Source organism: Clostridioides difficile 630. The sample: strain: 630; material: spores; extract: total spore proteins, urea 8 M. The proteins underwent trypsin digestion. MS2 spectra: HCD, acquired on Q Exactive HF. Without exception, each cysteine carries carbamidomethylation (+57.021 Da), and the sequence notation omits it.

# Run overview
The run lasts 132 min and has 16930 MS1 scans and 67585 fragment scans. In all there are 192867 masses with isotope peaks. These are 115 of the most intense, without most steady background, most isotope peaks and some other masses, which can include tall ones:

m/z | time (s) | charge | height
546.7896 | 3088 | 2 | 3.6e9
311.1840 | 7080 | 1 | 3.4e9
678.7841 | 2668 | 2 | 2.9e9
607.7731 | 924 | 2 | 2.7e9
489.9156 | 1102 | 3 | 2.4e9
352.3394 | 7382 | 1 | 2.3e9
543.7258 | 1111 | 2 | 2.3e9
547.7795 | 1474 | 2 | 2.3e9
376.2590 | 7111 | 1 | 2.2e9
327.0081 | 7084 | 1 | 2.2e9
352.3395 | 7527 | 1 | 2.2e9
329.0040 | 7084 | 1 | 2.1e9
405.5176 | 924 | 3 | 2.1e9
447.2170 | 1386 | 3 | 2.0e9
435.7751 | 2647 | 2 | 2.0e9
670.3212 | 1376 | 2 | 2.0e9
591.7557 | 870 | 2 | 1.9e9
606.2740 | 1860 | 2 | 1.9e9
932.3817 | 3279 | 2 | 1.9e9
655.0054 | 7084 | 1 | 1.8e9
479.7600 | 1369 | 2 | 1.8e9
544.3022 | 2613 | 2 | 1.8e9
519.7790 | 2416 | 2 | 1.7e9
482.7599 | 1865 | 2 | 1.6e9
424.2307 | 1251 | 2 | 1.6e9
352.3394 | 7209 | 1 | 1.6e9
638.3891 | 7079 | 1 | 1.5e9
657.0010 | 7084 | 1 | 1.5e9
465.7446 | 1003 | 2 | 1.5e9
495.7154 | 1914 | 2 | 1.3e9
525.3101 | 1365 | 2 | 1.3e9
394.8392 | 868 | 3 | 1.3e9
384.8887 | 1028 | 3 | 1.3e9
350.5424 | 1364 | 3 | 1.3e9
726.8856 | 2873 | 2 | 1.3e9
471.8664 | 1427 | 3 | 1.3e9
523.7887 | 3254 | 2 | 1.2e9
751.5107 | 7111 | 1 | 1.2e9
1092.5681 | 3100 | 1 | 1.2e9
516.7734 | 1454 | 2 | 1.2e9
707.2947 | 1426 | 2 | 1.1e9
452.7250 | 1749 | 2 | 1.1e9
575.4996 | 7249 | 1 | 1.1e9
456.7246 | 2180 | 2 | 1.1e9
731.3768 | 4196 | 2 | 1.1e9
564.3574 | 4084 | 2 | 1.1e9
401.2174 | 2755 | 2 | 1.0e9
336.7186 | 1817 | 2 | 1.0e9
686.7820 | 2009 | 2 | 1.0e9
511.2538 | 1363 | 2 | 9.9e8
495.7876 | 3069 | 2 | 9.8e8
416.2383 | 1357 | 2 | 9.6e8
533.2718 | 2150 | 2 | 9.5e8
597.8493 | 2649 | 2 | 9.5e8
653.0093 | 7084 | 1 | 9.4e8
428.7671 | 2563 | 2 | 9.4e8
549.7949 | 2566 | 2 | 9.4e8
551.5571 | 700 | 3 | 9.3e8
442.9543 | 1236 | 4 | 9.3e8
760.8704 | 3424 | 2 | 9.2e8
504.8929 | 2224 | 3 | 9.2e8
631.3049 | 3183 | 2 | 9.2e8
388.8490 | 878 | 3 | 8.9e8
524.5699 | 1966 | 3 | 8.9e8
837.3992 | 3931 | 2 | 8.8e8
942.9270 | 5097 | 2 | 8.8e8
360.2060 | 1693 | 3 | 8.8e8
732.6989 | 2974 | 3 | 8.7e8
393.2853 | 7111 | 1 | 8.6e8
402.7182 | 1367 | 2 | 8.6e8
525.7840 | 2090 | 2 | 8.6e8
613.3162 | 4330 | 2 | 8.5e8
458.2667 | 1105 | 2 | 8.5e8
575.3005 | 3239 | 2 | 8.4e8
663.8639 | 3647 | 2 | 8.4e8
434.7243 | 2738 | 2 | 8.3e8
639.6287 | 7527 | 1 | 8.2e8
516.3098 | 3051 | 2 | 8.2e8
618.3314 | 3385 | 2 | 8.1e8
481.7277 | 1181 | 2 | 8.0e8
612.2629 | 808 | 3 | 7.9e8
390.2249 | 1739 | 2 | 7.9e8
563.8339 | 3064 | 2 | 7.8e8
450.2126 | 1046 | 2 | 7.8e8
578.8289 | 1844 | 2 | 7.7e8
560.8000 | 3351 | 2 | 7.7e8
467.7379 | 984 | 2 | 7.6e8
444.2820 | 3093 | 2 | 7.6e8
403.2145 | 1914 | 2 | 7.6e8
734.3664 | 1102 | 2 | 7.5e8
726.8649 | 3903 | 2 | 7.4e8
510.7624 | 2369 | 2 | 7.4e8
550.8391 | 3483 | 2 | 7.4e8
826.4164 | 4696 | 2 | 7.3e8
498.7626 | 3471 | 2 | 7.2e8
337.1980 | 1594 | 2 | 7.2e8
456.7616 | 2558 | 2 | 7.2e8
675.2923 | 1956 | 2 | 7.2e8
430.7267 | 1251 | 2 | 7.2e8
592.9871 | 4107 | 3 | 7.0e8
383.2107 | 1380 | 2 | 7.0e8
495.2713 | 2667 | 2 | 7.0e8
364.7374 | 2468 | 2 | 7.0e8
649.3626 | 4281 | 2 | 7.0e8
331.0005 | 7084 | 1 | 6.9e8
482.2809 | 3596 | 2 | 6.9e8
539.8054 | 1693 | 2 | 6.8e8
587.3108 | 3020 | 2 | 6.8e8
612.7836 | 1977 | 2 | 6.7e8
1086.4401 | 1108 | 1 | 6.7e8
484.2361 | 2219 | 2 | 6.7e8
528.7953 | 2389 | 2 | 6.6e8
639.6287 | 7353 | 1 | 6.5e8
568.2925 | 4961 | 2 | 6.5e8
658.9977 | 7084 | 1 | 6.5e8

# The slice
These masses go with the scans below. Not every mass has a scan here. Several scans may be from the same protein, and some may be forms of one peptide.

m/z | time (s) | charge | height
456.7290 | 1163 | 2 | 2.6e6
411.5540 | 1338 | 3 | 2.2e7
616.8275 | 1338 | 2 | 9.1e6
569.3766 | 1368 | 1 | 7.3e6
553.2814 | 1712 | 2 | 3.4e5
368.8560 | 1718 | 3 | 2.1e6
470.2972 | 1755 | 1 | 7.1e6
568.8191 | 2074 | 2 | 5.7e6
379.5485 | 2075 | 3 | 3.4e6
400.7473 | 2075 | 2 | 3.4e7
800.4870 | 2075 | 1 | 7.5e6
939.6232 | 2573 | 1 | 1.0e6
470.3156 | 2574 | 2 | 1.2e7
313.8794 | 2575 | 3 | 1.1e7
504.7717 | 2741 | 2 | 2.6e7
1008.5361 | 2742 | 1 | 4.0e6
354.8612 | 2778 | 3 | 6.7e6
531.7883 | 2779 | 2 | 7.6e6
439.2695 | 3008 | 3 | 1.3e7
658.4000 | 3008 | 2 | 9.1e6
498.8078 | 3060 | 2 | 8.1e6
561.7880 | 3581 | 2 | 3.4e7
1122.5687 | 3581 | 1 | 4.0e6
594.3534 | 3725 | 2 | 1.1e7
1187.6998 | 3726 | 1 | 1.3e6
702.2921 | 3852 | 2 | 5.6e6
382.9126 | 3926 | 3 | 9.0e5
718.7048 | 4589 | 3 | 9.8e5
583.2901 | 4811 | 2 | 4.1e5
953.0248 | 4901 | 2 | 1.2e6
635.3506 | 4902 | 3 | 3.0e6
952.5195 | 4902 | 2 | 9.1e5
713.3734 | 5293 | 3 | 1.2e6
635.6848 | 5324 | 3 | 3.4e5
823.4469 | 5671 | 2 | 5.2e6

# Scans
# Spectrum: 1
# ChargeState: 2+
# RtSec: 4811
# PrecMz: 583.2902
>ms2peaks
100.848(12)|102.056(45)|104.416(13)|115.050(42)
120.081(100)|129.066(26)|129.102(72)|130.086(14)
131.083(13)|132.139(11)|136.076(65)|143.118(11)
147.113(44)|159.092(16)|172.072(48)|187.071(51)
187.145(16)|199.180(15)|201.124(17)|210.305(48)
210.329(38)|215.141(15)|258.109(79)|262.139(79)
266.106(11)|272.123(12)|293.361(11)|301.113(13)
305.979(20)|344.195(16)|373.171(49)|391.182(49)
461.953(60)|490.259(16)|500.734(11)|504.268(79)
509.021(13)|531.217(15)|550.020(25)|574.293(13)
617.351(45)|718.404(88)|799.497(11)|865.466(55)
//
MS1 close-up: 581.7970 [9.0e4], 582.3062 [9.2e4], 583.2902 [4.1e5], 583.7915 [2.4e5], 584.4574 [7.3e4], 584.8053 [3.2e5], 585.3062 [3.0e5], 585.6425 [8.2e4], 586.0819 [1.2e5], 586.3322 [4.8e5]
Putative peptide: [Carbamyl]-AGEFTILEDK [probable, 85%]
Protein: Radical SAM superfamily lipoprotein (CD630_22270, Q186B3)
Assigned peaks:
y1: 147.113
y2: 262.139
y3: 391.182
y4: 504.268
y5: 617.351
y6: 718.404
y7: 865.466
b1: 115.050
b2: 172.072
b3: 301.113
y1-H2O: 129.102
y1-NH3: 130.086
y3-H2O: 373.171
b5-H2O: 531.217
internal-GE: 187.071
internal-TI-CO: 187.145
internal-TI: 215.141
imm. E: 102.056
imm. F: 120.081

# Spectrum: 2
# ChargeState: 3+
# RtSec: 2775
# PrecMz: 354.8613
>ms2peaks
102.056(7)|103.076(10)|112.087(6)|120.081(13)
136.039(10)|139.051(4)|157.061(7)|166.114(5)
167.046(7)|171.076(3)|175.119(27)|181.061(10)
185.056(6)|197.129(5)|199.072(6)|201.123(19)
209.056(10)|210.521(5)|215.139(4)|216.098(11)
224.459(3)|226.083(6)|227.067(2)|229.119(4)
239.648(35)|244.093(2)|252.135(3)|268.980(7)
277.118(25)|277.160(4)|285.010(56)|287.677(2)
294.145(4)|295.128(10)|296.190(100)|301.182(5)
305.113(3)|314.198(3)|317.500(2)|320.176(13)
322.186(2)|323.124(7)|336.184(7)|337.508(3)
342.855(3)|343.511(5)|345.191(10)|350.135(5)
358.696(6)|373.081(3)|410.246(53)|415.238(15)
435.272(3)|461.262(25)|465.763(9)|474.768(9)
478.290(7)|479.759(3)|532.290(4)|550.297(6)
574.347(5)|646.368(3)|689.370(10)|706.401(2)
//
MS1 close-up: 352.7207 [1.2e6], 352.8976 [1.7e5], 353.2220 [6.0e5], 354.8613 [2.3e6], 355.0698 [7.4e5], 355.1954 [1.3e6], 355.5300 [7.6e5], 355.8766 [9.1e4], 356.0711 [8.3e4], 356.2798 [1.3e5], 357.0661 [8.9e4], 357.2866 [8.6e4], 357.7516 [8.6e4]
Putative peptide: NEIDIFRR [confident, 99%]
Protein: Radical SAM superfamily lipoprotein (CD630_22270, Q186B3)
Assigned peaks:
y1: 175.119
y2^2: 166.114
y3: 478.290
y3^2: 239.648
y4^2: 296.190
y5: 706.401
y6^2: 410.246
y7^2: 474.768
b2: 244.093
y3-NH3: 461.262
y4-NH3: 574.347
y4-NH3^2: 287.677
y5-NH3: 689.370
y5-NH3^2: 345.191
y7-H2O^2: 465.763
b2-H2O: 226.083
b2-NH3: 227.067
a2: 216.098
internal-ID-CO: 201.123
internal-ID: 229.119
internal-DIFR: 532.290
imm. E: 102.056
imm. R-NH3: 112.087
imm. F: 120.081

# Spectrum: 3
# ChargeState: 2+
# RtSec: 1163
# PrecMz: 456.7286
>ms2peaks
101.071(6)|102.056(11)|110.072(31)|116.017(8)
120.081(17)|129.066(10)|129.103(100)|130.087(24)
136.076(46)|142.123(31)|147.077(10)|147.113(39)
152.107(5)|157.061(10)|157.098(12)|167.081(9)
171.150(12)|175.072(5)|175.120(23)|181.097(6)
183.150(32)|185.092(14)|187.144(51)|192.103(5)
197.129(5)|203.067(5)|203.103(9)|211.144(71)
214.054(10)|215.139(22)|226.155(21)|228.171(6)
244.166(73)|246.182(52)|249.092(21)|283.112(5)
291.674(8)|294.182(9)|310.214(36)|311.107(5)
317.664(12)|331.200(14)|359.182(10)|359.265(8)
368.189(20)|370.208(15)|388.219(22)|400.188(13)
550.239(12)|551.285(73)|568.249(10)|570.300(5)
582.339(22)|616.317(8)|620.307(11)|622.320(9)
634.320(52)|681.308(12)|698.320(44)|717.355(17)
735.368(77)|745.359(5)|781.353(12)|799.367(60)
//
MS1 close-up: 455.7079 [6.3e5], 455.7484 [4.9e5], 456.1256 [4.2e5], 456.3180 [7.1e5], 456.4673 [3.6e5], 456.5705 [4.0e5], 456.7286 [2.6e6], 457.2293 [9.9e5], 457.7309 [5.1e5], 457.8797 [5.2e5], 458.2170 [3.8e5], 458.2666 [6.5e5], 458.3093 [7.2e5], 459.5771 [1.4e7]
Putative peptide: ITM[Oxidation]YGSPK [confident, 99%]
Protein: Radical SAM superfamily lipoprotein (CD630_22270, Q186B3)
Assigned peaks:
y1: 147.113
y2: 244.166
y3: 331.200
y4: 388.219
y5: 551.285
y6: 698.320
y7: 799.367
y7^2: 400.188
b2: 215.139
y1-H2O: 129.103
y1-NH3: 130.087
y2-H2O: 226.155
y4-H2O: 370.208
y6-CH4SO: 634.320
y7-CH4SO: 735.368
y7-H2O: 781.353
y7-CH4SO^2: 368.189
b2-H2O: 197.129
a2: 187.144
imm. Y: 136.076

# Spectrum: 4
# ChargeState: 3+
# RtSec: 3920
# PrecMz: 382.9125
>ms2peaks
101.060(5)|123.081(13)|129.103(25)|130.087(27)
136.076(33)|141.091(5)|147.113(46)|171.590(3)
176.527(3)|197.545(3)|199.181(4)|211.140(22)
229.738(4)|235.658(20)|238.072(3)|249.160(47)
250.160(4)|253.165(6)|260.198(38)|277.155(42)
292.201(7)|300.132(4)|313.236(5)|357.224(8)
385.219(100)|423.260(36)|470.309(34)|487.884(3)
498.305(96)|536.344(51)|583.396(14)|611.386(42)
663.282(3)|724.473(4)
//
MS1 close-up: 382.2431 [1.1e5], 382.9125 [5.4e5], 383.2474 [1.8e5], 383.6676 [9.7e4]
Putative peptide: LRDIILYIK [possible, 50%]; alternatively LRDIIIYIK [possible, 50%]
Protein: Radical SAM superfamily lipoprotein (CD630_22270, Q186B3)
Assigned peaks (best match):
y1: 147.113
y2: 260.198
y3: 423.260
y4: 536.344
b3: 385.219
b4: 498.305
b5: 611.386
b6: 724.473
y1-H2O: 129.103
y1-NH3: 130.087
b2-NH3: 253.165
a3: 357.224
a4: 470.309
a5: 583.396
internal-LY-CO: 249.160
internal-LY: 277.155
imm. Y: 136.076

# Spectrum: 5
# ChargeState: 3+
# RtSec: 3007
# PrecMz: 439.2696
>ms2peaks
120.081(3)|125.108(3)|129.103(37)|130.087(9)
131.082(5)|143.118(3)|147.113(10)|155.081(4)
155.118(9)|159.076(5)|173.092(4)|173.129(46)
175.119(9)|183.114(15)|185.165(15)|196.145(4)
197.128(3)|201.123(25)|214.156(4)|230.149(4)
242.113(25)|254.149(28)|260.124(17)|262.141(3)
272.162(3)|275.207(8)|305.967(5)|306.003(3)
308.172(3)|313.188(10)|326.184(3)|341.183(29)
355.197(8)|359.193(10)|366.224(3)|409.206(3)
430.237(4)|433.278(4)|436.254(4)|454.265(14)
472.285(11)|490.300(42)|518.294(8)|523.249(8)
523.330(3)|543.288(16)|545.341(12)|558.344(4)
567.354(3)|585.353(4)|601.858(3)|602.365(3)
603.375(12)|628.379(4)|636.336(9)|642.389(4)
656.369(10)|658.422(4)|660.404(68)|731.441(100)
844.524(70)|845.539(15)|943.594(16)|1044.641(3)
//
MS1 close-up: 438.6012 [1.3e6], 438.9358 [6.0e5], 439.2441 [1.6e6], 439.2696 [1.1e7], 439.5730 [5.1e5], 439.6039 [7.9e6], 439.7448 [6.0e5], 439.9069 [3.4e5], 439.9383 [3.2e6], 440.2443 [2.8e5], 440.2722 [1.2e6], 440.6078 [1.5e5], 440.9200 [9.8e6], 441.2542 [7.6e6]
Putative peptide: LSATVIAGLGGTKK [confident, 99%]
Protein: Radical SAM superfamily lipoprotein (CD630_22270, Q186B3)
Assigned peaks:
y1: 147.113
y2: 275.207
y4: 433.278
y5: 490.300
y7: 660.404
y8: 731.441
y8^2: 366.224
y9: 844.524
y10: 943.594
y11: 1044.641
y12^2: 558.344
y13^2: 601.858
b2: 201.123
b3: 272.162
y1-H2O: 129.103
y1-NH3: 130.087
y7-H2O: 642.389
b2-H2O: 183.114
b3-H2O: 254.149
b4-H2O: 355.197
b5-H2O: 454.265
b6-H2O: 567.354
a2: 173.129
internal-SA-CO: 131.082
internal-AT-H2O: 155.081
internal-SA: 159.076
internal-AT: 173.092
internal-TK: 230.149
internal-SAT-H2O: 242.113
internal-SAT: 260.124
internal-SATV: 359.193
y13^2+i: 602.365

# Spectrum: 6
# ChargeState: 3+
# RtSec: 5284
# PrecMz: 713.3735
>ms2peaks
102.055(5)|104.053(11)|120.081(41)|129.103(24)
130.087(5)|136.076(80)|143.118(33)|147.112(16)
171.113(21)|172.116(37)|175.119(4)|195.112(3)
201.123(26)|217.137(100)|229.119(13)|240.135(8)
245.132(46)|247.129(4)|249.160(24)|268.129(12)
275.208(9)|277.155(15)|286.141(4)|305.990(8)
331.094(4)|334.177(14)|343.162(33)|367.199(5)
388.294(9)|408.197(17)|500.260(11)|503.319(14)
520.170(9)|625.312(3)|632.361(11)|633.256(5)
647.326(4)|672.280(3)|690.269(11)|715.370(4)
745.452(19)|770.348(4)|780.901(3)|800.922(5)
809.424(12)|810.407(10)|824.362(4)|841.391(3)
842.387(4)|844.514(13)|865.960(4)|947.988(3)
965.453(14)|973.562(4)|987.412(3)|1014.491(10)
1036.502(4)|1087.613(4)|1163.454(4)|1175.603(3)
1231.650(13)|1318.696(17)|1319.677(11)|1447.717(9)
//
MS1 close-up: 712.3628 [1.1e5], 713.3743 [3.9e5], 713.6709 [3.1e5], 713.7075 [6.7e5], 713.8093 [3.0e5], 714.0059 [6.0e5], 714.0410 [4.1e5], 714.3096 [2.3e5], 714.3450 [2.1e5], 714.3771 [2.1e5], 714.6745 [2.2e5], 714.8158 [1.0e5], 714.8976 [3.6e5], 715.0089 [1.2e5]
Putative peptide: MIYLGLESGSNEVLEDIKK [confident, 99%]
Protein: Radical SAM superfamily lipoprotein (CD630_22270, Q186B3)
Assigned peaks:
y1: 147.112
y2: 275.208
y3: 388.294
y4: 503.319
y5: 632.361
y6: 745.452
y7: 844.514
y8: 973.562
y9: 1087.613
y11: 1231.650
y12: 1318.696
y13: 1447.717
y14^2: 780.901
y15^2: 809.424
y16^2: 865.960
b2: 245.132
b3: 408.197
y1-H2O: 129.103
y1-NH3: 130.087
y13-H2O^2: 715.370
y15-NH3^2: 800.922
a2: 217.137
internal-LG-CO: 143.118
internal-LG: 171.113
internal-EV-CO: 201.123
internal-EV: 229.119
internal-IY-CO: 249.160
internal-IY: 277.155
internal-YLG: 334.177
internal-NEV: 343.162
imm. E: 102.055
imm. M: 104.053
imm. Y: 136.076

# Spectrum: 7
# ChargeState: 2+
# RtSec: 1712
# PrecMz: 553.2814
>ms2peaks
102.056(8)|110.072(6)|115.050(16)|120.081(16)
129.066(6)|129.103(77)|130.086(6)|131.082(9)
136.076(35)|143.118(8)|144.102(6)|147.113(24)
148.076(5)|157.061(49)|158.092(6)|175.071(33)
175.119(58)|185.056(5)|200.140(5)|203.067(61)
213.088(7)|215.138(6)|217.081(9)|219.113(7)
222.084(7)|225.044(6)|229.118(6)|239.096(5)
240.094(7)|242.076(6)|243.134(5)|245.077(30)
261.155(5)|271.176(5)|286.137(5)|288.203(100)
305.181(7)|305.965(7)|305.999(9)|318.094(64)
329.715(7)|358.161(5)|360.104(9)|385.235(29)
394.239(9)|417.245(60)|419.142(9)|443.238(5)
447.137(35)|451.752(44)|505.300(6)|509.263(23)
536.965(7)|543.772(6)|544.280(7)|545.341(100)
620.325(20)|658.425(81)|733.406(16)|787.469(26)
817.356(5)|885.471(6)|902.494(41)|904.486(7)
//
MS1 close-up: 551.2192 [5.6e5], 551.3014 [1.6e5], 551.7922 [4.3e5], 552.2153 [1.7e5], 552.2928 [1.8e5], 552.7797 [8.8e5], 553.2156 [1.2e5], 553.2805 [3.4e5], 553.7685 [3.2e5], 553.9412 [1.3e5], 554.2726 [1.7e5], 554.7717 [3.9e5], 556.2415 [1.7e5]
Putative peptide: SDDELKELR as its M+1 isotope [confident, 99%]
Protein: Radical SAM superfamily lipoprotein (CD630_22270, Q186B3)
Assigned peaks:
y1: 175.119
y2: 288.203
y3: 417.245
y4: 545.341
y5: 658.425
y5^2: 329.715
y6: 787.469
y6^2: 394.239
y7: 902.494
y7^2: 451.752
y8^2: 509.263
b2: 203.067
b3: 318.094
b4: 447.137
b7: 817.356
y1-NH3: 158.092
y2-NH3: 271.176
y6-H2O^2: 385.235
y7-NH3: 885.471
y7-NH3^2: 443.238
b2-H2O: 185.056
a2: 175.071
a4: 419.142
precursor-H2O^2: 543.772
internal-EL-CO: 215.138
internal-DE-CO: 217.081
internal-EL: 243.134
internal-DE: 245.077
internal-DEL: 358.161
internal-DDE: 360.104
imm. E: 102.056

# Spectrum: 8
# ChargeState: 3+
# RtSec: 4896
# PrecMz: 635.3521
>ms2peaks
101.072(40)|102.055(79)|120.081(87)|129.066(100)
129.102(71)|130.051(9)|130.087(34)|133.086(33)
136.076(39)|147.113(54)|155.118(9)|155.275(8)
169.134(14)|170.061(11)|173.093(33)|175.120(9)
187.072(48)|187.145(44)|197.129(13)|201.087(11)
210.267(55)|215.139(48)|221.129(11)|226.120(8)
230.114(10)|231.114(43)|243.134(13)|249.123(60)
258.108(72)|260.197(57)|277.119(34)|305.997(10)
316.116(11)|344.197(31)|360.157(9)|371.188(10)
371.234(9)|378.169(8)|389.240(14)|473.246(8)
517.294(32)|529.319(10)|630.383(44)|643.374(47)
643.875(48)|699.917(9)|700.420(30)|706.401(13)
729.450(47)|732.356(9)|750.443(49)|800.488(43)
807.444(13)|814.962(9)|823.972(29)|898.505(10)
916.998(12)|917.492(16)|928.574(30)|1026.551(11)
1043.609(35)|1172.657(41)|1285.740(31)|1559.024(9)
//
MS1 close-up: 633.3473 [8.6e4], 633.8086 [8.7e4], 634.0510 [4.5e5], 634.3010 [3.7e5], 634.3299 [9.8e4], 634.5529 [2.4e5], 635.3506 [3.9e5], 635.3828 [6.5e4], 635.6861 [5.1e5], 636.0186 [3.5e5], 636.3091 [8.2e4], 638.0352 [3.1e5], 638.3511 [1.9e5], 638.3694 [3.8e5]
Putative peptide: AGEFTILEDKAVLQEIK [confident, 99%]
Protein: Radical SAM superfamily lipoprotein (CD630_22270, Q186B3)
Assigned peaks:
y1: 147.113
y2: 260.197
y3: 389.240
y4: 517.294
y5: 630.383
y6: 729.450
y7: 800.488
y9: 1043.609
y10: 1172.657
y11: 1285.740
y11^2: 643.374
y12^2: 699.917
y13^2: 750.443
y14^2: 823.972
y16^2: 916.998
b2: 129.066
b3: 258.108
y1-H2O: 129.102
y1-NH3: 130.087
y14-H2O^2: 814.962
a2: 101.072
a3: 230.114
internal-GE: 187.072
internal-TI-CO: 187.145
internal-TI-H2O: 197.129
internal-TI: 215.139
internal-FT-CO: 221.129
internal-FT-H2O: 231.114
internal-LE: 243.134
internal-FT: 249.123
internal-EF: 277.119
internal-EFT-H2O: 360.157
internal-EFT: 378.169
imm. E: 102.055
imm. F: 120.081
y11^2+i: 643.875
y16^2+i: 917.492

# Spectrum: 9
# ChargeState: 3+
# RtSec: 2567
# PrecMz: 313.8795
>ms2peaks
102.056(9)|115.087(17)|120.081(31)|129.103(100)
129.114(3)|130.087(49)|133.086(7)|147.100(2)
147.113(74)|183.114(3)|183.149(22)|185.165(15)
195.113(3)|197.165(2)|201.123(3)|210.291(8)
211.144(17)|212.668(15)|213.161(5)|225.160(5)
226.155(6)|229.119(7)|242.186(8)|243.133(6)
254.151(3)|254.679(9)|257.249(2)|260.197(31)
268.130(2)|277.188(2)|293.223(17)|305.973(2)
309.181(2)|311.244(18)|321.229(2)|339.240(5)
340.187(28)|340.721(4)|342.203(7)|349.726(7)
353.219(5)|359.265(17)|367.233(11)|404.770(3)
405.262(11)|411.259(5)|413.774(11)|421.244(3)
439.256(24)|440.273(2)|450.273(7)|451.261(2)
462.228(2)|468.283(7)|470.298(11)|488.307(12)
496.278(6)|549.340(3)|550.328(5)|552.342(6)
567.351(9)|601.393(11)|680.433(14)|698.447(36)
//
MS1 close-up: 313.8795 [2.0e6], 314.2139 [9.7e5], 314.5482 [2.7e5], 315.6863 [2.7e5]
Putative peptide: IKPLEVIK [confident, 99%]
Protein: Radical SAM superfamily lipoprotein (CD630_22270, Q186B3)
Assigned peaks:
y1: 147.113
y2: 260.197
y3: 359.265
y4: 488.307
y5: 601.393
y6: 698.447
y6^2: 349.726
y7^2: 413.774
b2: 242.186
b3: 339.240
b6: 680.433
b6^2: 340.721
y1-H2O: 129.103
y1-NH3: 130.087
y4-H2O: 470.298
y7-H2O^2: 404.770
y7-NH3^2: 405.262
b2-NH3: 225.160
b3-H2O: 321.229
a3: 311.244
internal-PL-CO: 183.149
internal-VI-CO: 185.165
internal-EV-CO: 201.123
internal-PL: 211.144
internal-VI: 213.161
internal-KP: 226.155
internal-EV: 229.119
internal-LE: 243.133
internal-PLE: 340.187
internal-LEV: 342.203
internal-PLEV: 439.256
internal-KPLE: 468.283
internal-PLEVI: 552.342
imm. E: 102.056

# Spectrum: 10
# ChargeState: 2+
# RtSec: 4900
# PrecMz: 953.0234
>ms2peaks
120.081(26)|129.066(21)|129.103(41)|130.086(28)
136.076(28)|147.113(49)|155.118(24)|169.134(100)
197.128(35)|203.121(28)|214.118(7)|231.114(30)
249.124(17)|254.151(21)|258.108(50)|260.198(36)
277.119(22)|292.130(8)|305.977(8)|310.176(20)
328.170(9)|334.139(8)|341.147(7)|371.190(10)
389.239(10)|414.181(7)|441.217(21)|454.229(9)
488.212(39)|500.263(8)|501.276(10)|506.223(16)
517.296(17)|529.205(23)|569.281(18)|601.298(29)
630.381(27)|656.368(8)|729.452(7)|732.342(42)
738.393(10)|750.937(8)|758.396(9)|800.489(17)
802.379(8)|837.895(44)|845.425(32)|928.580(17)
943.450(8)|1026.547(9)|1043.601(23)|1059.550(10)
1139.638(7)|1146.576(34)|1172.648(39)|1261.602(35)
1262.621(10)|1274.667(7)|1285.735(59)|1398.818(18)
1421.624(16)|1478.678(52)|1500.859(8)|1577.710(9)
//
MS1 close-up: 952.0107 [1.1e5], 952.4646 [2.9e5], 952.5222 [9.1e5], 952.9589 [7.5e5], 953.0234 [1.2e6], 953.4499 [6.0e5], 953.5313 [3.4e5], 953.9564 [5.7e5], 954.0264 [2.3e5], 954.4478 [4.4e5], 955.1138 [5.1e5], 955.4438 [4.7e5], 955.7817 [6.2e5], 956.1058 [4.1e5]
Putative peptide: AGEFTILEDKAVLQEIK as its M+1 isotope [confident, 99%]
Protein: Radical SAM superfamily lipoprotein (CD630_22270, Q186B3)
Assigned peaks:
y1: 147.113
y2: 260.198
y3: 389.239
y4: 517.296
y5: 630.381
y6: 729.452
y7: 800.489
y8: 928.580
y9: 1043.601
y10: 1172.648
y11: 1285.735
y12: 1398.818
b2: 129.066
b3: 258.108
b5: 506.223
b12: 1274.667
b14^2: 758.396
y1-H2O: 129.103
y1-NH3: 130.086
b5-H2O: 488.212
b6-H2O: 601.298
internal-GEF: 334.139
internal-LQE: 371.190
imm. F: 120.081

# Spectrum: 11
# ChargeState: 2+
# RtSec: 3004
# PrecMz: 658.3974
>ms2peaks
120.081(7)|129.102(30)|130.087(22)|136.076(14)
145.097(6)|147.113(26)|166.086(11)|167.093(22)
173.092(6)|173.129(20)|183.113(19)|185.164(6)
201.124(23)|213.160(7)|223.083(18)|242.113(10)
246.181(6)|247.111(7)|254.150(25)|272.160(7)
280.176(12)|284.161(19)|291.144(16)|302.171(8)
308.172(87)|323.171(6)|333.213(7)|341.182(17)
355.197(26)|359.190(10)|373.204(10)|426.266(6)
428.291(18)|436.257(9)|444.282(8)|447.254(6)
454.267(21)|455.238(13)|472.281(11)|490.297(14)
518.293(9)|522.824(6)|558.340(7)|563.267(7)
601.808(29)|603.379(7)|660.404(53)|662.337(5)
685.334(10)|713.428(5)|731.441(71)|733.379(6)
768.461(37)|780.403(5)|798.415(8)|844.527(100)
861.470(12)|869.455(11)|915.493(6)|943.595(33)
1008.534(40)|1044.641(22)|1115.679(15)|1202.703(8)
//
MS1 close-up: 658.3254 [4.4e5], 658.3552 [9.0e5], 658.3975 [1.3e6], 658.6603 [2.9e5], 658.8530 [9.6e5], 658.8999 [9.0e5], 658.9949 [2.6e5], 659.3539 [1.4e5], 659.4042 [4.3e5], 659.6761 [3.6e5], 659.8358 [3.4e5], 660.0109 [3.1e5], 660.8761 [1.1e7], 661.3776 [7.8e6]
Same neutral mass as scan 5, in a different charge state and at about the same time. The peaks in common include scan 5's y1, y5, y7, y8, y9, y10, y11 and y12^2.
Putative peptide: LSATVIAGLGGTKK [probable, 90%]
Protein: Radical SAM superfamily lipoprotein (CD630_22270, Q186B3)
Assigned peaks:
y1: 147.113
y5: 490.297
y6: 603.379
y7: 660.404
y8: 731.441
y9: 844.527
y10: 943.595
y11: 1044.641
y11^2: 522.824
y12: 1115.679
y12^2: 558.340
y13: 1202.703
b2: 201.124
b3: 272.160
b4: 373.204
b5: 472.281
y1-H2O: 129.102
y1-NH3: 130.087
b2-H2O: 183.113
b3-H2O: 254.150
b4-H2O: 355.197
b5-H2O: 454.267
a2: 173.129
a5: 444.282
internal-AT-CO: 145.097
internal-AT: 173.092
internal-VI-CO: 185.164
internal-VI: 213.160
internal-SATV: 359.190

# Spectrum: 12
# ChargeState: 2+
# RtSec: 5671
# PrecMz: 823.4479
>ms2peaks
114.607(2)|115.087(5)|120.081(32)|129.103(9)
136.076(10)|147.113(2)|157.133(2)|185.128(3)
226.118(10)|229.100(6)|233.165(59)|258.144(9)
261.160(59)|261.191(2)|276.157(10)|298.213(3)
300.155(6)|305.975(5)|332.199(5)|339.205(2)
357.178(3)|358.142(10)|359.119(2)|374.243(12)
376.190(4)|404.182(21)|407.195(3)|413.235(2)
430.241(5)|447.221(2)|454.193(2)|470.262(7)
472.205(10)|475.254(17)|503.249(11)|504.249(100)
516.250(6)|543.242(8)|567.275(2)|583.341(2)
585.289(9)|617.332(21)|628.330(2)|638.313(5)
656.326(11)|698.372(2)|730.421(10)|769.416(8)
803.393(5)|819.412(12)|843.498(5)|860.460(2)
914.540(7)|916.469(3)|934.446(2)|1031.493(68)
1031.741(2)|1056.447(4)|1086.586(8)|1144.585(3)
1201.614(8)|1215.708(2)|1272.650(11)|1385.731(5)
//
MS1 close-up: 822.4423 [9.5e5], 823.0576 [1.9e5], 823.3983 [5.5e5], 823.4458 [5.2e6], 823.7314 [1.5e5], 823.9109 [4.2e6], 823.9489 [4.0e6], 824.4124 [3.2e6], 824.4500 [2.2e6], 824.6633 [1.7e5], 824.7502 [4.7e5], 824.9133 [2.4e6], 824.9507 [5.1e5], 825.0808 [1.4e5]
Putative peptide: IFLADGDALIIPMEK [confident, 99%]
Protein: Radical SAM superfamily lipoprotein (CD630_22270, Q186B3)
Assigned peaks:
y1: 147.113
y2: 276.157
y3: 407.195
y4: 504.249
y6: 730.421
y7: 843.498
y8: 914.540
y10: 1086.586
y11: 1201.614
y12: 1272.650
y13: 1385.731
b2: 261.160
b3: 374.243
b6: 617.332
b8: 803.393
b9: 916.469
y1-H2O: 129.103
y2-H2O: 258.144
a2: 233.165
internal-LA-CO: 157.133
internal-LA: 185.128
internal-PM: 229.100
internal-ALI: 298.213
internal-LAD: 300.155
internal-FLA: 332.199
internal-LADG: 357.178
internal-PME: 358.142
internal-ADGD: 359.119
internal-FLAD: 447.221
imm. F: 120.081

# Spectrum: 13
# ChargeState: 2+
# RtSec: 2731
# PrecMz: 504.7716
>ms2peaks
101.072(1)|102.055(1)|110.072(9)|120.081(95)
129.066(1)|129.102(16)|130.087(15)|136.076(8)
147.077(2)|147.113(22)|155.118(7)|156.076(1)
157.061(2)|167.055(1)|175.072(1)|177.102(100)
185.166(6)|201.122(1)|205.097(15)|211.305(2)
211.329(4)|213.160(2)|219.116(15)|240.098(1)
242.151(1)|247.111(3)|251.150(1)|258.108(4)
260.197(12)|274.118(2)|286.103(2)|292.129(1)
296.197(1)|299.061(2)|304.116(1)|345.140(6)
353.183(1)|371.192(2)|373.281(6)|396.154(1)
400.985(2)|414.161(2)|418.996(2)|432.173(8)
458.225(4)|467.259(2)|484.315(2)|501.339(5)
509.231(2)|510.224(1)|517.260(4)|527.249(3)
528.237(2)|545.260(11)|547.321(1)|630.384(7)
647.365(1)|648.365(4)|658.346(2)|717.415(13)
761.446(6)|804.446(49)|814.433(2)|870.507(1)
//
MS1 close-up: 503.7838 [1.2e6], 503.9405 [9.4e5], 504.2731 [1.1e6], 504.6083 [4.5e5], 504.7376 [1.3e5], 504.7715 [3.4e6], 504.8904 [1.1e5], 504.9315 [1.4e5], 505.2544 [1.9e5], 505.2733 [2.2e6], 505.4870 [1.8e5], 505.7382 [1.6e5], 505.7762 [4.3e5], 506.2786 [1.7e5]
Putative peptide: GFSSEQLIK [confident, 99%]
Protein: Radical SAM superfamily lipoprotein (CD630_22270, Q186B3)
Assigned peaks:
y1: 147.113
y2: 260.197
y3: 373.281
y4: 501.339
y5: 630.384
y6: 717.415
y7: 804.446
b2: 205.097
b3: 292.129
y1-H2O: 129.102
y1-NH3: 130.087
y4-NH3: 484.315
y8-H2O^2: 467.259
b3-H2O: 274.118
a2: 177.102
internal-SS-CO: 147.077
internal-SS-H2O: 157.061
internal-SS: 175.072
internal-EQ-H2O: 240.098
internal-QL: 242.151
internal-EQ: 258.108
internal-SSE-H2O: 286.103
internal-SSE: 304.116
internal-SEQ: 345.140
internal-EQL-H2O: 353.183
internal-EQL: 371.192
internal-SSEQ: 432.173
internal-SEQL: 458.225
imm. Q: 101.072
imm. E: 102.055
imm. F: 120.081

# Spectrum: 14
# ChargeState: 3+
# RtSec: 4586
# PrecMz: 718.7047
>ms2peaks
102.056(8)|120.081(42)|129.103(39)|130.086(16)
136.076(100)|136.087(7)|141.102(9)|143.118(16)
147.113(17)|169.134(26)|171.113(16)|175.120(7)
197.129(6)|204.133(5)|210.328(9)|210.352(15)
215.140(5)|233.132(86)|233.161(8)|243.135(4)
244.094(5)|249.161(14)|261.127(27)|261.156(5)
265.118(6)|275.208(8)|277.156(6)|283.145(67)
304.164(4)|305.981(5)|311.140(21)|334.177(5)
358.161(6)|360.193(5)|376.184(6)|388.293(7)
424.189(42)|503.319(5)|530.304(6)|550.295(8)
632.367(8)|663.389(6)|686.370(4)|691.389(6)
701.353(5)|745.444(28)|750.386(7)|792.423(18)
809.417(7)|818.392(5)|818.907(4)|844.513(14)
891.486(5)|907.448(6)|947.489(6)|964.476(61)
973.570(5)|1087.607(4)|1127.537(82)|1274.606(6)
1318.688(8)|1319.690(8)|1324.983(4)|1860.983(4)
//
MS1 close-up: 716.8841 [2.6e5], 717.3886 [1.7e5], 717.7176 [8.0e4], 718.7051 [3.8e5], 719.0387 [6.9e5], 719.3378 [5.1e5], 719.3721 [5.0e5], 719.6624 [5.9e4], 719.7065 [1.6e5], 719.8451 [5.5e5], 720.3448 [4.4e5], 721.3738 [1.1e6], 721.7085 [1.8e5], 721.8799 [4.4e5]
Compared with scan 6, this peptide measures about 15.99 Da heavier. Shared peaks include scan 6's y4, y5, y6, y7, y8, y9, y12 and y15^2. Shifted by that mass: scan 6's b2 to 261.127, b3 to 424.189.
Putative peptide: M[Oxidation]IYLGLESGSNEVLEDIKK [confident, 99%]
Protein: Radical SAM superfamily lipoprotein (CD630_22270, Q186B3)
Assigned peaks:
y1: 147.113
y2: 275.208
y3: 388.293
y4: 503.319
y5: 632.367
y6: 745.444
y7: 844.513
y8: 973.570
y9: 1087.607
y12: 1318.688
y15^2: 809.417
y17^2: 947.489
b2: 261.127
b3: 424.189
y1-H2O: 129.103
y1-NH3: 130.086
b2-CH4SO: 197.129
b3-CH4SO: 360.193
a2: 233.132
internal-YLG: 334.177
internal-LED: 358.161
imm. E: 102.056
imm. Y: 136.076
y12+i: 1319.690
Further peaks fit a co-eluting peptide: YFYGDEIVFER (2+, m/z 719.34): y1 175.120, y2 304.164, b2 311.140, y4 550.295, y6 792.423, y7 907.448, y8 964.476, y9 1127.537, y10 1274.606

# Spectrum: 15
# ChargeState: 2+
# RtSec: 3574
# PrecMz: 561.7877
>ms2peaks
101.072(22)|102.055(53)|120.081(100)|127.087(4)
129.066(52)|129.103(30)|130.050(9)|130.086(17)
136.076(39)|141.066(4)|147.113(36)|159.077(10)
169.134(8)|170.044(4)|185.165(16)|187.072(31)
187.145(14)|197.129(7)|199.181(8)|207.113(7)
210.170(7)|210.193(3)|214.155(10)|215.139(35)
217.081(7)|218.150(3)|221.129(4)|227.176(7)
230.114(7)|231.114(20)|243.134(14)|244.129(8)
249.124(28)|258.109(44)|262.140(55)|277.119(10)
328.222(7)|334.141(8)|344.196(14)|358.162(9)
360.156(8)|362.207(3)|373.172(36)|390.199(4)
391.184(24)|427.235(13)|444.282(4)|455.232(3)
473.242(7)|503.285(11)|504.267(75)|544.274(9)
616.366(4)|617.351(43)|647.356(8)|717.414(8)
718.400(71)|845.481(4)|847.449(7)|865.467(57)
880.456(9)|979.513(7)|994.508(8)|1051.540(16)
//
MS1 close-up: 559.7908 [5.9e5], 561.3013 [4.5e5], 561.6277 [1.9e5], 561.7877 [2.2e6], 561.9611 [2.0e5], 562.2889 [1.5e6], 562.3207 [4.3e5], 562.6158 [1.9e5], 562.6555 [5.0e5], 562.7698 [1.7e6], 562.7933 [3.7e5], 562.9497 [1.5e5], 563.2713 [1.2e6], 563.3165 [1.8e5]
Compared with scan 1, the neutral mass is about 43.01 Da lighter. Shared peaks include that scan's y1, y2, y3, y4, y5, y6 and y7. Shifted by that mass: that scan's b2 to 129.066, b3 to 258.109.
Putative peptide: AGEFTILEDK [confident, 99%]
Protein: Radical SAM superfamily lipoprotein (CD630_22270, Q186B3)
Assigned peaks:
y1: 147.113
y2: 262.140
y3: 391.184
y4: 504.267
y5: 617.351
y6: 718.400
y7: 865.467
y8: 994.508
y9: 1051.540
b2: 129.066
b3: 258.109
y1-H2O: 129.103
y1-NH3: 130.086
y2-H2O: 244.129
y3-H2O: 373.172
a2: 101.072
a3: 230.114
internal-GE-CO: 159.077
internal-GE: 187.072
internal-TI-CO: 187.145
internal-TI-H2O: 197.129
internal-IL-CO: 199.181
internal-TI: 215.139
internal-FT-CO: 221.129
internal-IL: 227.176
internal-FT-H2O: 231.114
internal-LE: 243.134
internal-FT: 249.124
internal-EF: 277.119
internal-TIL: 328.222
internal-GEF: 334.141
internal-FTI-H2O: 344.196
internal-LED: 358.162
internal-FTI: 362.207
imm. E: 102.055
imm. F: 120.081

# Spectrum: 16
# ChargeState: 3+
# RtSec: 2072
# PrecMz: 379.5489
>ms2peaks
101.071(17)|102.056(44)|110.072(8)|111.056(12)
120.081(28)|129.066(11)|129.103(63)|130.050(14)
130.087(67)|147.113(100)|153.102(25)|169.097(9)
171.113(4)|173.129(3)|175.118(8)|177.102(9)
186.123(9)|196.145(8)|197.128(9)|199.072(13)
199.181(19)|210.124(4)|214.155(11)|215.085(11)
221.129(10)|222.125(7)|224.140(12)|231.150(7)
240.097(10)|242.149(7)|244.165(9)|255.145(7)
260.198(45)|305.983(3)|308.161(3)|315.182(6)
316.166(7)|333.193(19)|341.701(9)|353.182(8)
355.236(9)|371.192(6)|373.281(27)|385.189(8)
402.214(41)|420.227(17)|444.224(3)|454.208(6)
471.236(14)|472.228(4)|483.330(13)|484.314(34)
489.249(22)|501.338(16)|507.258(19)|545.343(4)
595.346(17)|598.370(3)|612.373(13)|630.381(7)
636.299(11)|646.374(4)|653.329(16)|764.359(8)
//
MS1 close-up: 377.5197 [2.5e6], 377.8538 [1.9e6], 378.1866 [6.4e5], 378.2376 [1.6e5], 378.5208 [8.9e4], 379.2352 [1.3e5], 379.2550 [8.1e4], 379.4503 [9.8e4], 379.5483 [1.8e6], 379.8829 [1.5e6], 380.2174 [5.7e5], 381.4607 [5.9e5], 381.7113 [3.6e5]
Compared with scan 13, the neutral mass is about 128.10 Da heavier. Recurring here: scan 13's y1, y2, y3, y4 and y5. Shifted by that mass: that scan's b2 to 333.193 (b3 here), b3 to 420.227 (b4 here).
Putative peptide: KGFSSEQLIK [confident, 99%]
Protein: Radical SAM superfamily lipoprotein (CD630_22270, Q186B3)
Assigned peaks:
y1: 147.113
y2: 260.198
y3: 373.281
y4: 501.338
y5: 630.381
b2: 186.123
b3: 333.193
b4: 420.227
b5: 507.258
b6: 636.299
b7: 764.359
y1-H2O: 129.103
y1-NH3: 130.087
y4-H2O: 483.330
y4-NH3: 484.314
y5-H2O: 612.373
b2-NH3: 169.097
b3-H2O: 315.182
b3-NH3: 316.166
b4-H2O: 402.214
b5-H2O: 489.249
internal-QL-CO: 214.155
internal-QL: 242.149
internal-EQL-H2O: 353.182
internal-QLI: 355.236
internal-EQL: 371.192
imm. Q: 101.071
imm. E: 102.056
imm. F: 120.081

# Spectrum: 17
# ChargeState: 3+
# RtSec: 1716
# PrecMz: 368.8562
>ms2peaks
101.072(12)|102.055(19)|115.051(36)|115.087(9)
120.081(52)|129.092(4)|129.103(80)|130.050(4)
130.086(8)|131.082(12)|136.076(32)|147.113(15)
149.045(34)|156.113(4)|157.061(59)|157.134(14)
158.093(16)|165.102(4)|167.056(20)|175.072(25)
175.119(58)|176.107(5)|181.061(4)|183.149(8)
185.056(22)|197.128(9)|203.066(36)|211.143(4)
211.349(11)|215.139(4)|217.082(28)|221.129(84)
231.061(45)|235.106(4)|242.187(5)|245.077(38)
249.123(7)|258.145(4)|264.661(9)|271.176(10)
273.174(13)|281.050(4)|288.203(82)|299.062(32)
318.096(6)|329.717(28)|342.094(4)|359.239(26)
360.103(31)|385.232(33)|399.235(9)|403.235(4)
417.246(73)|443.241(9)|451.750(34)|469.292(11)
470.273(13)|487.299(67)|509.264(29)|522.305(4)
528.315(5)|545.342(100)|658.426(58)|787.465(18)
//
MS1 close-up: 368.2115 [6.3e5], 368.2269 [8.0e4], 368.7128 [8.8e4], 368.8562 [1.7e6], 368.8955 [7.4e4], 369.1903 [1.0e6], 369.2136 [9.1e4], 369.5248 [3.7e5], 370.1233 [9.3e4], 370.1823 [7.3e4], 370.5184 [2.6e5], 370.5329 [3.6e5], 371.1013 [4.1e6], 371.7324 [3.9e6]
Putative peptide: SDDELKELR [confident, 99%]
Protein: Radical SAM superfamily lipoprotein (CD630_22270, Q186B3)
Assigned peaks:
y1: 175.119
y2: 288.203
y3: 417.246
y4: 545.342
y4^2: 273.174
y5: 658.426
y5^2: 329.717
y6: 787.465
y7^2: 451.750
y8^2: 509.264
b2: 203.066
b3: 318.096
y1-NH3: 158.093
y2-NH3: 271.176
y3-H2O: 399.235
y4-NH3: 528.315
y4-NH3^2: 264.661
y6-H2O^2: 385.232
y7-NH3^2: 443.241
b2-H2O: 185.056
a2: 175.072
internal-DE-CO: 217.082
internal-DD: 231.061
internal-LK: 242.187
internal-DE: 245.077
internal-KE: 258.145
internal-DDE-H2O: 342.094
internal-DDE: 360.103
imm. E: 102.055

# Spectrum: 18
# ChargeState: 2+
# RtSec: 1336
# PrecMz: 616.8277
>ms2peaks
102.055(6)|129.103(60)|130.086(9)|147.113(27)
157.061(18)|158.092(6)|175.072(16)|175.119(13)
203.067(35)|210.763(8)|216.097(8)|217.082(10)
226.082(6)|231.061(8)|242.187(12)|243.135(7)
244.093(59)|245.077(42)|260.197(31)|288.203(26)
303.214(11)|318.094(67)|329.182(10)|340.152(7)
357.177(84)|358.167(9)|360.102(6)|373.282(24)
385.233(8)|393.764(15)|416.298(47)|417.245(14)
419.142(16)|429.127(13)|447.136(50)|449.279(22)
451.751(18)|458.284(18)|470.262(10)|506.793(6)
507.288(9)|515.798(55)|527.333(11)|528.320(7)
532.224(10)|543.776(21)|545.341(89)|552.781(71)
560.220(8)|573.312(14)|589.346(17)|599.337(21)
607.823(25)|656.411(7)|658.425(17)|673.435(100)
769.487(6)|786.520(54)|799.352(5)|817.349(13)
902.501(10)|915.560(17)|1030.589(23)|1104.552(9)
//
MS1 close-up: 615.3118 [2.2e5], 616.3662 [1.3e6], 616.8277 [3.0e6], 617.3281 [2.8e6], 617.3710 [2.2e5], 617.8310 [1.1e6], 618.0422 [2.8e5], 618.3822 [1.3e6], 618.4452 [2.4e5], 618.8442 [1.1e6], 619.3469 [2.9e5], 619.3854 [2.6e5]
Relative to scan 17, this peptide measures about 128.09 Da heavier. Shared peaks include that scan's b2 and b3. Shifted by that mass: scan 17's y1 to 303.214 (y2 here), y2 to 416.298 (y3 here), y3 to 545.341 (y4 here), y4 to 673.435 (y5 here), y5 to 786.520 (y6 here).
Putative peptide: SDDELKELRK [confident, 99%]
Protein: Radical SAM superfamily lipoprotein (CD630_22270, Q186B3)
Assigned peaks:
y1: 147.113
y2: 303.214
y3: 416.298
y4: 545.341
y5: 673.435
y6: 786.520
y6^2: 393.764
y7: 915.560
y7^2: 458.284
y8: 1030.589
y8^2: 515.798
y9^2: 573.312
b2: 203.067
b3: 318.094
b4: 447.136
b5: 560.220
b9^2: 543.776
y1-H2O: 129.103
y1-NH3: 130.086
y4-H2O: 527.333
y5-NH3: 656.411
y6-NH3: 769.487
y7-H2O^2: 449.279
y8-H2O^2: 506.793
y8-NH3^2: 507.288
b4-H2O: 429.127
b7-H2O: 799.352
a2: 175.072
a4: 419.142
a5: 532.224
precursor-H2O^2: 607.823
internal-DE-CO: 217.082
internal-DD: 231.061
internal-LK: 242.187
internal-EL: 243.135
internal-DE: 245.077
internal-DDE: 360.102
imm. E: 102.055

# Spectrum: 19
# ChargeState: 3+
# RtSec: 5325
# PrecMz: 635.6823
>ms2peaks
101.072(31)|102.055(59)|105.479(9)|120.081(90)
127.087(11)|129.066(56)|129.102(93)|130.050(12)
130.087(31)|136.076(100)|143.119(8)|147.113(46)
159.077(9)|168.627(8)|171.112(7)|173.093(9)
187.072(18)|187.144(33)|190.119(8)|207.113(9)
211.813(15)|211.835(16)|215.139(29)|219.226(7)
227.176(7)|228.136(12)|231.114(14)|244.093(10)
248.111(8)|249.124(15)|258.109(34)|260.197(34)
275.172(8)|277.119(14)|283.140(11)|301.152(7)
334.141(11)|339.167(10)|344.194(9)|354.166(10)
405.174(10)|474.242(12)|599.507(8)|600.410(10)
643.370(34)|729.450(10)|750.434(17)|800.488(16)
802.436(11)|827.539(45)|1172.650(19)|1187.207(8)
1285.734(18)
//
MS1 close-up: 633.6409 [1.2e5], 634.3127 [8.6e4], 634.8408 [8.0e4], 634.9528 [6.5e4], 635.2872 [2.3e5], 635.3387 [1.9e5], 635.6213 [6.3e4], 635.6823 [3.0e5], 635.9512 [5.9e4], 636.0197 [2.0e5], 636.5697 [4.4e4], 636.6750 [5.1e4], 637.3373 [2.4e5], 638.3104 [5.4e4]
Putative peptide: AGEFTILEDKAVLQEIK as its M+1 isotope [confident, 99%]
Protein: Radical SAM superfamily lipoprotein (CD630_22270, Q186B3)
Assigned peaks:
y1: 147.113
y2: 260.197
y6: 729.450
y7: 800.488
y10: 1172.650
y11: 1285.734
y11^2: 643.370
y13^2: 750.434
b2: 129.066
b3: 258.109
b4: 405.174
y1-H2O: 129.102
y1-NH3: 130.087
a2: 101.072
internal-GEF: 334.141
imm. E: 102.055
imm. F: 120.081

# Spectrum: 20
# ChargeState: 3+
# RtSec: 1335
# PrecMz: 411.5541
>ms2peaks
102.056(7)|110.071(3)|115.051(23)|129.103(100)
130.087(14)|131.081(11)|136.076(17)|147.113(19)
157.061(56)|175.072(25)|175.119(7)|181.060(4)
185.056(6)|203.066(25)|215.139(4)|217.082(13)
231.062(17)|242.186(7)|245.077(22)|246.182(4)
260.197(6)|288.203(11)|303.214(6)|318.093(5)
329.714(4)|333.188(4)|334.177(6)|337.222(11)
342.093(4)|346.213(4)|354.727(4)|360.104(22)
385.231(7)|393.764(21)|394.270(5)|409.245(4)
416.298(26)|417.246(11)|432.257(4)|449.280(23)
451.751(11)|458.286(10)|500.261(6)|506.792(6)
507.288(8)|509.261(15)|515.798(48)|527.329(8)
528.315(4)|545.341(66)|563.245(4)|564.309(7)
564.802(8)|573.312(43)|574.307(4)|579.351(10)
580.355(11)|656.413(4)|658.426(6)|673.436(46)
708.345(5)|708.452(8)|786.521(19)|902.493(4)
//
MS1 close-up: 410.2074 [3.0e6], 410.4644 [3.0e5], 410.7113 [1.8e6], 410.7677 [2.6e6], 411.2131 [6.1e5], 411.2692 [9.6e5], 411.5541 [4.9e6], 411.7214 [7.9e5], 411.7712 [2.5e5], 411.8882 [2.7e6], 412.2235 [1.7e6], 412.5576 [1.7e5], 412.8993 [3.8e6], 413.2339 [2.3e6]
The same neutral mass as scan 18, at another charge and at about the same time. Shared peaks include scan 18's y3, y4, y5, y6, y6^2, y7^2, y8^2 and y9^2.
Putative peptide: SDDELKELRK [confident, 99%]
Protein: Radical SAM superfamily lipoprotein (CD630_22270, Q186B3)
Assigned peaks:
y1: 147.113
y2: 303.214
y3: 416.298
y4: 545.341
y5: 673.436
y5^2: 337.222
y6: 786.521
y6^2: 393.764
y7^2: 458.286
y8^2: 515.798
y9^2: 573.312
b2: 203.066
b3: 318.093
y1-H2O: 129.103
y1-NH3: 130.087
y4-H2O: 527.329
y4-NH3: 528.315
y5-NH3: 656.413
y7-H2O^2: 449.280
y8-H2O^2: 506.792
y8-NH3^2: 507.288
y9-H2O^2: 564.309
y9-NH3^2: 564.802
b2-H2O: 185.056
a2: 175.072
internal-DE-CO: 217.082
internal-DD: 231.062
internal-LK: 242.186
internal-DE: 245.077
internal-DDE-H2O: 342.093
internal-DDE: 360.104
imm. E: 102.056

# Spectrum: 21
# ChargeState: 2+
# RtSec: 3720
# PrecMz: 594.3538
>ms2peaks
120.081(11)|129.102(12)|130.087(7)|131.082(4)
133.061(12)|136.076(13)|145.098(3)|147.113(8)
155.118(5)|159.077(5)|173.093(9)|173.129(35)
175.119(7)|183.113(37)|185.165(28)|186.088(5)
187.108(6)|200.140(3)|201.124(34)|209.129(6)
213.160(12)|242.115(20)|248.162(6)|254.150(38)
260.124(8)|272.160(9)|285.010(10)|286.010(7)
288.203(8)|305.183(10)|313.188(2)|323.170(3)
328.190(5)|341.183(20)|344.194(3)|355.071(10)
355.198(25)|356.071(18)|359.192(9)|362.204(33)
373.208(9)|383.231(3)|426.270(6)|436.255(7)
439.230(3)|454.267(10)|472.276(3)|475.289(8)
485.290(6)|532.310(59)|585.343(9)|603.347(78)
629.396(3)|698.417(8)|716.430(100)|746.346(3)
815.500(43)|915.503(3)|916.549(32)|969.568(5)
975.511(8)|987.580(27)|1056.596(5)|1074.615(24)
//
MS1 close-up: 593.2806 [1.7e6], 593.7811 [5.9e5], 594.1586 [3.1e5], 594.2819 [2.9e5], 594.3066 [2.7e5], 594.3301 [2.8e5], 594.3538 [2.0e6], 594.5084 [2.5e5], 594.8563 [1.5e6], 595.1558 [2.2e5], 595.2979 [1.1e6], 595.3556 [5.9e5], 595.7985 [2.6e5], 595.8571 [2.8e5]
Relative to scan 11, this peptide measures about 128.09 Da lighter. Recurring here: scan 11's b2, b3, b4, b5 and y1. Shifted by that mass: scan 11's y5 to 362.204 (y4 here), y6 to 475.289 (y5 here), y7 to 532.310 (y6 here), y8 to 603.347 (y7 here), y9 to 716.430 (y8 here).
Putative peptide: LSATVIAGLGGTK [confident, 99%]
Protein: Radical SAM superfamily lipoprotein (CD630_22270, Q186B3)
Assigned peaks:
y1: 147.113
y2: 248.162
y3: 305.183
y4: 362.204
y5: 475.289
y6: 532.310
y7: 603.347
y8: 716.430
y9: 815.500
y10: 916.549
y11: 987.580
y12: 1074.615
b2: 201.124
b3: 272.160
b4: 373.208
b5: 472.276
y1-H2O: 129.102
y1-NH3: 130.087
y4-H2O: 344.194
y8-H2O: 698.417
y11-H2O: 969.568
y11-H2O^2: 485.290
y12-H2O: 1056.596
b2-H2O: 183.113
b3-H2O: 254.150
b4-H2O: 355.198
b5-H2O: 454.267
a2: 173.129
precursor-H2O^2: 585.343
internal-SA-CO: 131.082
internal-AT-CO: 145.098
internal-SA: 159.077
internal-AT: 173.093
internal-VI-CO: 185.165
internal-VI: 213.160
internal-SAT-H2O: 242.115
internal-SAT: 260.124
internal-SATV: 359.192

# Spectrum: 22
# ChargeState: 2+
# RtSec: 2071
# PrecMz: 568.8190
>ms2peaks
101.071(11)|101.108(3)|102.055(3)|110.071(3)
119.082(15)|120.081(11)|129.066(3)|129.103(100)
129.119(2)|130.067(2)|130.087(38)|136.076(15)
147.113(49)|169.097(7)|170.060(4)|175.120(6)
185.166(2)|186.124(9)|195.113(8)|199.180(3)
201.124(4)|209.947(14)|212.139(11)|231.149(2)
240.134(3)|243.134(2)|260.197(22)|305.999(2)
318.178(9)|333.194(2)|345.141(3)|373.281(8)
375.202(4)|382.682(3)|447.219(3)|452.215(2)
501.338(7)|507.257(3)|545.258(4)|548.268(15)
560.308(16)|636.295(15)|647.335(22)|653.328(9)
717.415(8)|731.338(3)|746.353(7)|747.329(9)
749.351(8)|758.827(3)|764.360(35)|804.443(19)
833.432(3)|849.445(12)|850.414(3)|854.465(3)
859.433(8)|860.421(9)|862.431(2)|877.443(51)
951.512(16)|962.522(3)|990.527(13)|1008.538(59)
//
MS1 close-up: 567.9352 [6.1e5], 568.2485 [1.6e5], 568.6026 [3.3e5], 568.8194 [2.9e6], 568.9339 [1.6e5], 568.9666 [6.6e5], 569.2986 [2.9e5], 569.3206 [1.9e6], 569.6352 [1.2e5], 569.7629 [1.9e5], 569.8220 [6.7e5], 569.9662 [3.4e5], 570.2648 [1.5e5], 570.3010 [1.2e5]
The same neutral mass as scan 16, in a different charge state and at about the same time. Recurring here: that scan's b3, b5, b6, b7, y1, y2, y3 and y4.
Putative peptide: KGFSSEQLIK [confident, 99%]
Protein: Radical SAM superfamily lipoprotein (CD630_22270, Q186B3)
Assigned peaks:
y1: 147.113
y2: 260.197
y3: 373.281
y4: 501.338
y6: 717.415
y7: 804.443
y8: 951.512
y9: 1008.538
b2: 186.124
b3: 333.194
b5: 507.257
b6: 636.295
b7: 764.360
b7^2: 382.682
b8: 877.443
b9: 990.527
y1-H2O: 129.103
y1-NH3: 130.087
b2-NH3: 169.097
b7-H2O: 746.353
b7-NH3: 747.329
b8-H2O: 859.433
b8-NH3: 860.421
a1: 101.108
a8: 849.445
precursor-NH3^2: 560.308
internal-SEQ: 345.141
imm. Q: 101.071
imm. E: 102.055
imm. F: 120.081

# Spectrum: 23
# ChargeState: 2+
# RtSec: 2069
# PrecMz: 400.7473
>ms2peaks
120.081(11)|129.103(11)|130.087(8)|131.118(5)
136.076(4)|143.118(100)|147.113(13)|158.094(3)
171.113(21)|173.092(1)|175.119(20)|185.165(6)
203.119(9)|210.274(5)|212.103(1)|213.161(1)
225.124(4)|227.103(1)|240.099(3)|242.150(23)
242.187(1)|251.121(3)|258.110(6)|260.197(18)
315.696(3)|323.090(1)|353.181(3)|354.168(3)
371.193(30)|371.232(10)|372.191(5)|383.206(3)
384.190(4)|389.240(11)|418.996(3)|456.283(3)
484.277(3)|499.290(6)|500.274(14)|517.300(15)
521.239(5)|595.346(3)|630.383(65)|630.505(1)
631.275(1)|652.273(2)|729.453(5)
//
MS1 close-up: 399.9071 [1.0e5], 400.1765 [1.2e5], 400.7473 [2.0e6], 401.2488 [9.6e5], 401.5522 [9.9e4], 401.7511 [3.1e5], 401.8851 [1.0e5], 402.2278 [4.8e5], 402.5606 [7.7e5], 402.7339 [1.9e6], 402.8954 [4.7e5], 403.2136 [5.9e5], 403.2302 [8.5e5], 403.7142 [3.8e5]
Relative to scan 8, the neutral mass is about 1103.55 Da lighter. Shared peaks include scan 8's y1, y2, y3, y4, y5 and y6.
Putative peptide: AVLQEIK [probable, 95%]
Protein: Radical SAM superfamily lipoprotein (CD630_22270, Q186B3)
Assigned peaks:
y1: 147.113
y2: 260.197
y3: 389.240
y4: 517.300
y5: 630.383
y5^2: 315.696
y6: 729.453
b2: 171.113
y1-H2O: 129.103
y1-NH3: 130.087
y2-H2O: 242.187
y3-H2O: 371.232
y4-H2O: 499.290
y4-NH3: 500.274
a2: 143.118
internal-VL-CO: 185.165
internal-VL: 213.161
internal-QE-H2O: 240.099
internal-LQ: 242.150
internal-QE: 258.110
internal-LQE-H2O: 353.181
internal-LQE: 371.193
internal-LQEI: 484.277

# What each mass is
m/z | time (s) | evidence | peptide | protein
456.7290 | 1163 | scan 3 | ITM[Oxidation]YGSPK | Radical SAM superfamily lipoprotein (Q186B3)
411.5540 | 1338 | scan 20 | SDDELKELRK | Radical SAM superfamily lipoprotein (Q186B3)
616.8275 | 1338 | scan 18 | SDDELKELRK | Radical SAM superfamily lipoprotein (Q186B3)
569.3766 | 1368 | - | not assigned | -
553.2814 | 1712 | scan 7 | SDDELKELR as its M+1 isotope | Radical SAM superfamily lipoprotein (Q186B3)
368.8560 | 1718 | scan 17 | SDDELKELR | Radical SAM superfamily lipoprotein (Q186B3)
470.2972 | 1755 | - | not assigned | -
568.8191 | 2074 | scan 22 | KGFSSEQLIK | Radical SAM superfamily lipoprotein (Q186B3)
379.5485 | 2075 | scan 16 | KGFSSEQLIK | Radical SAM superfamily lipoprotein (Q186B3)
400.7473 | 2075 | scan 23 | AVLQEIK | Radical SAM superfamily lipoprotein (Q186B3)
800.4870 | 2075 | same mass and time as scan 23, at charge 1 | AVLQEIK | Radical SAM superfamily lipoprotein (Q186B3)
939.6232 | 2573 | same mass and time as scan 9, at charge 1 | IKPLEVIK | Radical SAM superfamily lipoprotein (Q186B3)
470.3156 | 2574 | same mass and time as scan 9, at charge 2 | IKPLEVIK | Radical SAM superfamily lipoprotein (Q186B3)
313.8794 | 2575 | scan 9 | IKPLEVIK | Radical SAM superfamily lipoprotein (Q186B3)
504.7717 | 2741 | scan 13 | GFSSEQLIK | Radical SAM superfamily lipoprotein (Q186B3)
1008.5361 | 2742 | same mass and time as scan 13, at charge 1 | GFSSEQLIK | Radical SAM superfamily lipoprotein (Q186B3)
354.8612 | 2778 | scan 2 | NEIDIFRR | Radical SAM superfamily lipoprotein (Q186B3)
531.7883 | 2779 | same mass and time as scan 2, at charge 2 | NEIDIFRR | Radical SAM superfamily lipoprotein (Q186B3)
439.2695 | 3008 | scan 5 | LSATVIAGLGGTKK | Radical SAM superfamily lipoprotein (Q186B3)
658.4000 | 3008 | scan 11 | LSATVIAGLGGTKK | Radical SAM superfamily lipoprotein (Q186B3)
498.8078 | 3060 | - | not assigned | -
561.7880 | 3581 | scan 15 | AGEFTILEDK | Radical SAM superfamily lipoprotein (Q186B3)
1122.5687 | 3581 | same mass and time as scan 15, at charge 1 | AGEFTILEDK | Radical SAM superfamily lipoprotein (Q186B3)
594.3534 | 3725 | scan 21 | LSATVIAGLGGTK | Radical SAM superfamily lipoprotein (Q186B3)
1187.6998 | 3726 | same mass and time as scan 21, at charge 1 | LSATVIAGLGGTK | Radical SAM superfamily lipoprotein (Q186B3)
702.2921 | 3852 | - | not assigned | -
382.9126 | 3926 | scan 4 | LRDIILYIK (I or L uncertain) | Radical SAM superfamily lipoprotein (Q186B3)
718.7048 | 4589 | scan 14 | M[Oxidation]IYLGLESGSNEVLEDIKK | Radical SAM superfamily lipoprotein (Q186B3)
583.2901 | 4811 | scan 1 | [Carbamyl]-AGEFTILEDK | Radical SAM superfamily lipoprotein (Q186B3)
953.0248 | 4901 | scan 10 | AGEFTILEDKAVLQEIK as its M+1 isotope | Radical SAM superfamily lipoprotein (Q186B3)
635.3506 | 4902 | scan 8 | AGEFTILEDKAVLQEIK | Radical SAM superfamily lipoprotein (Q186B3)
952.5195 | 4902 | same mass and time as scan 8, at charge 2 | AGEFTILEDKAVLQEIK | Radical SAM superfamily lipoprotein (Q186B3)
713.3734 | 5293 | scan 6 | MIYLGLESGSNEVLEDIKK | Radical SAM superfamily lipoprotein (Q186B3)
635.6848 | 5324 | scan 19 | AGEFTILEDKAVLQEIK as its M+1 isotope | Radical SAM superfamily lipoprotein (Q186B3)
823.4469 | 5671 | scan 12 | IFLADGDALIIPMEK | Radical SAM superfamily lipoprotein (Q186B3)

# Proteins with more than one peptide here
- Scans 1, 2, 3, 4, 5, 6, 7, 8, 9, 10, 11, 12, 13, 14, 15, 16, 17, 18, 19, 20, 21, 22 and 23: 15 peptides of Radical SAM superfamily lipoprotein (CD630_22270, Q186B3). These scans cover residues 39-54, 62-85, 94-101, 107-116, 121-148, 160-173 and 212-228 of its 285 residues.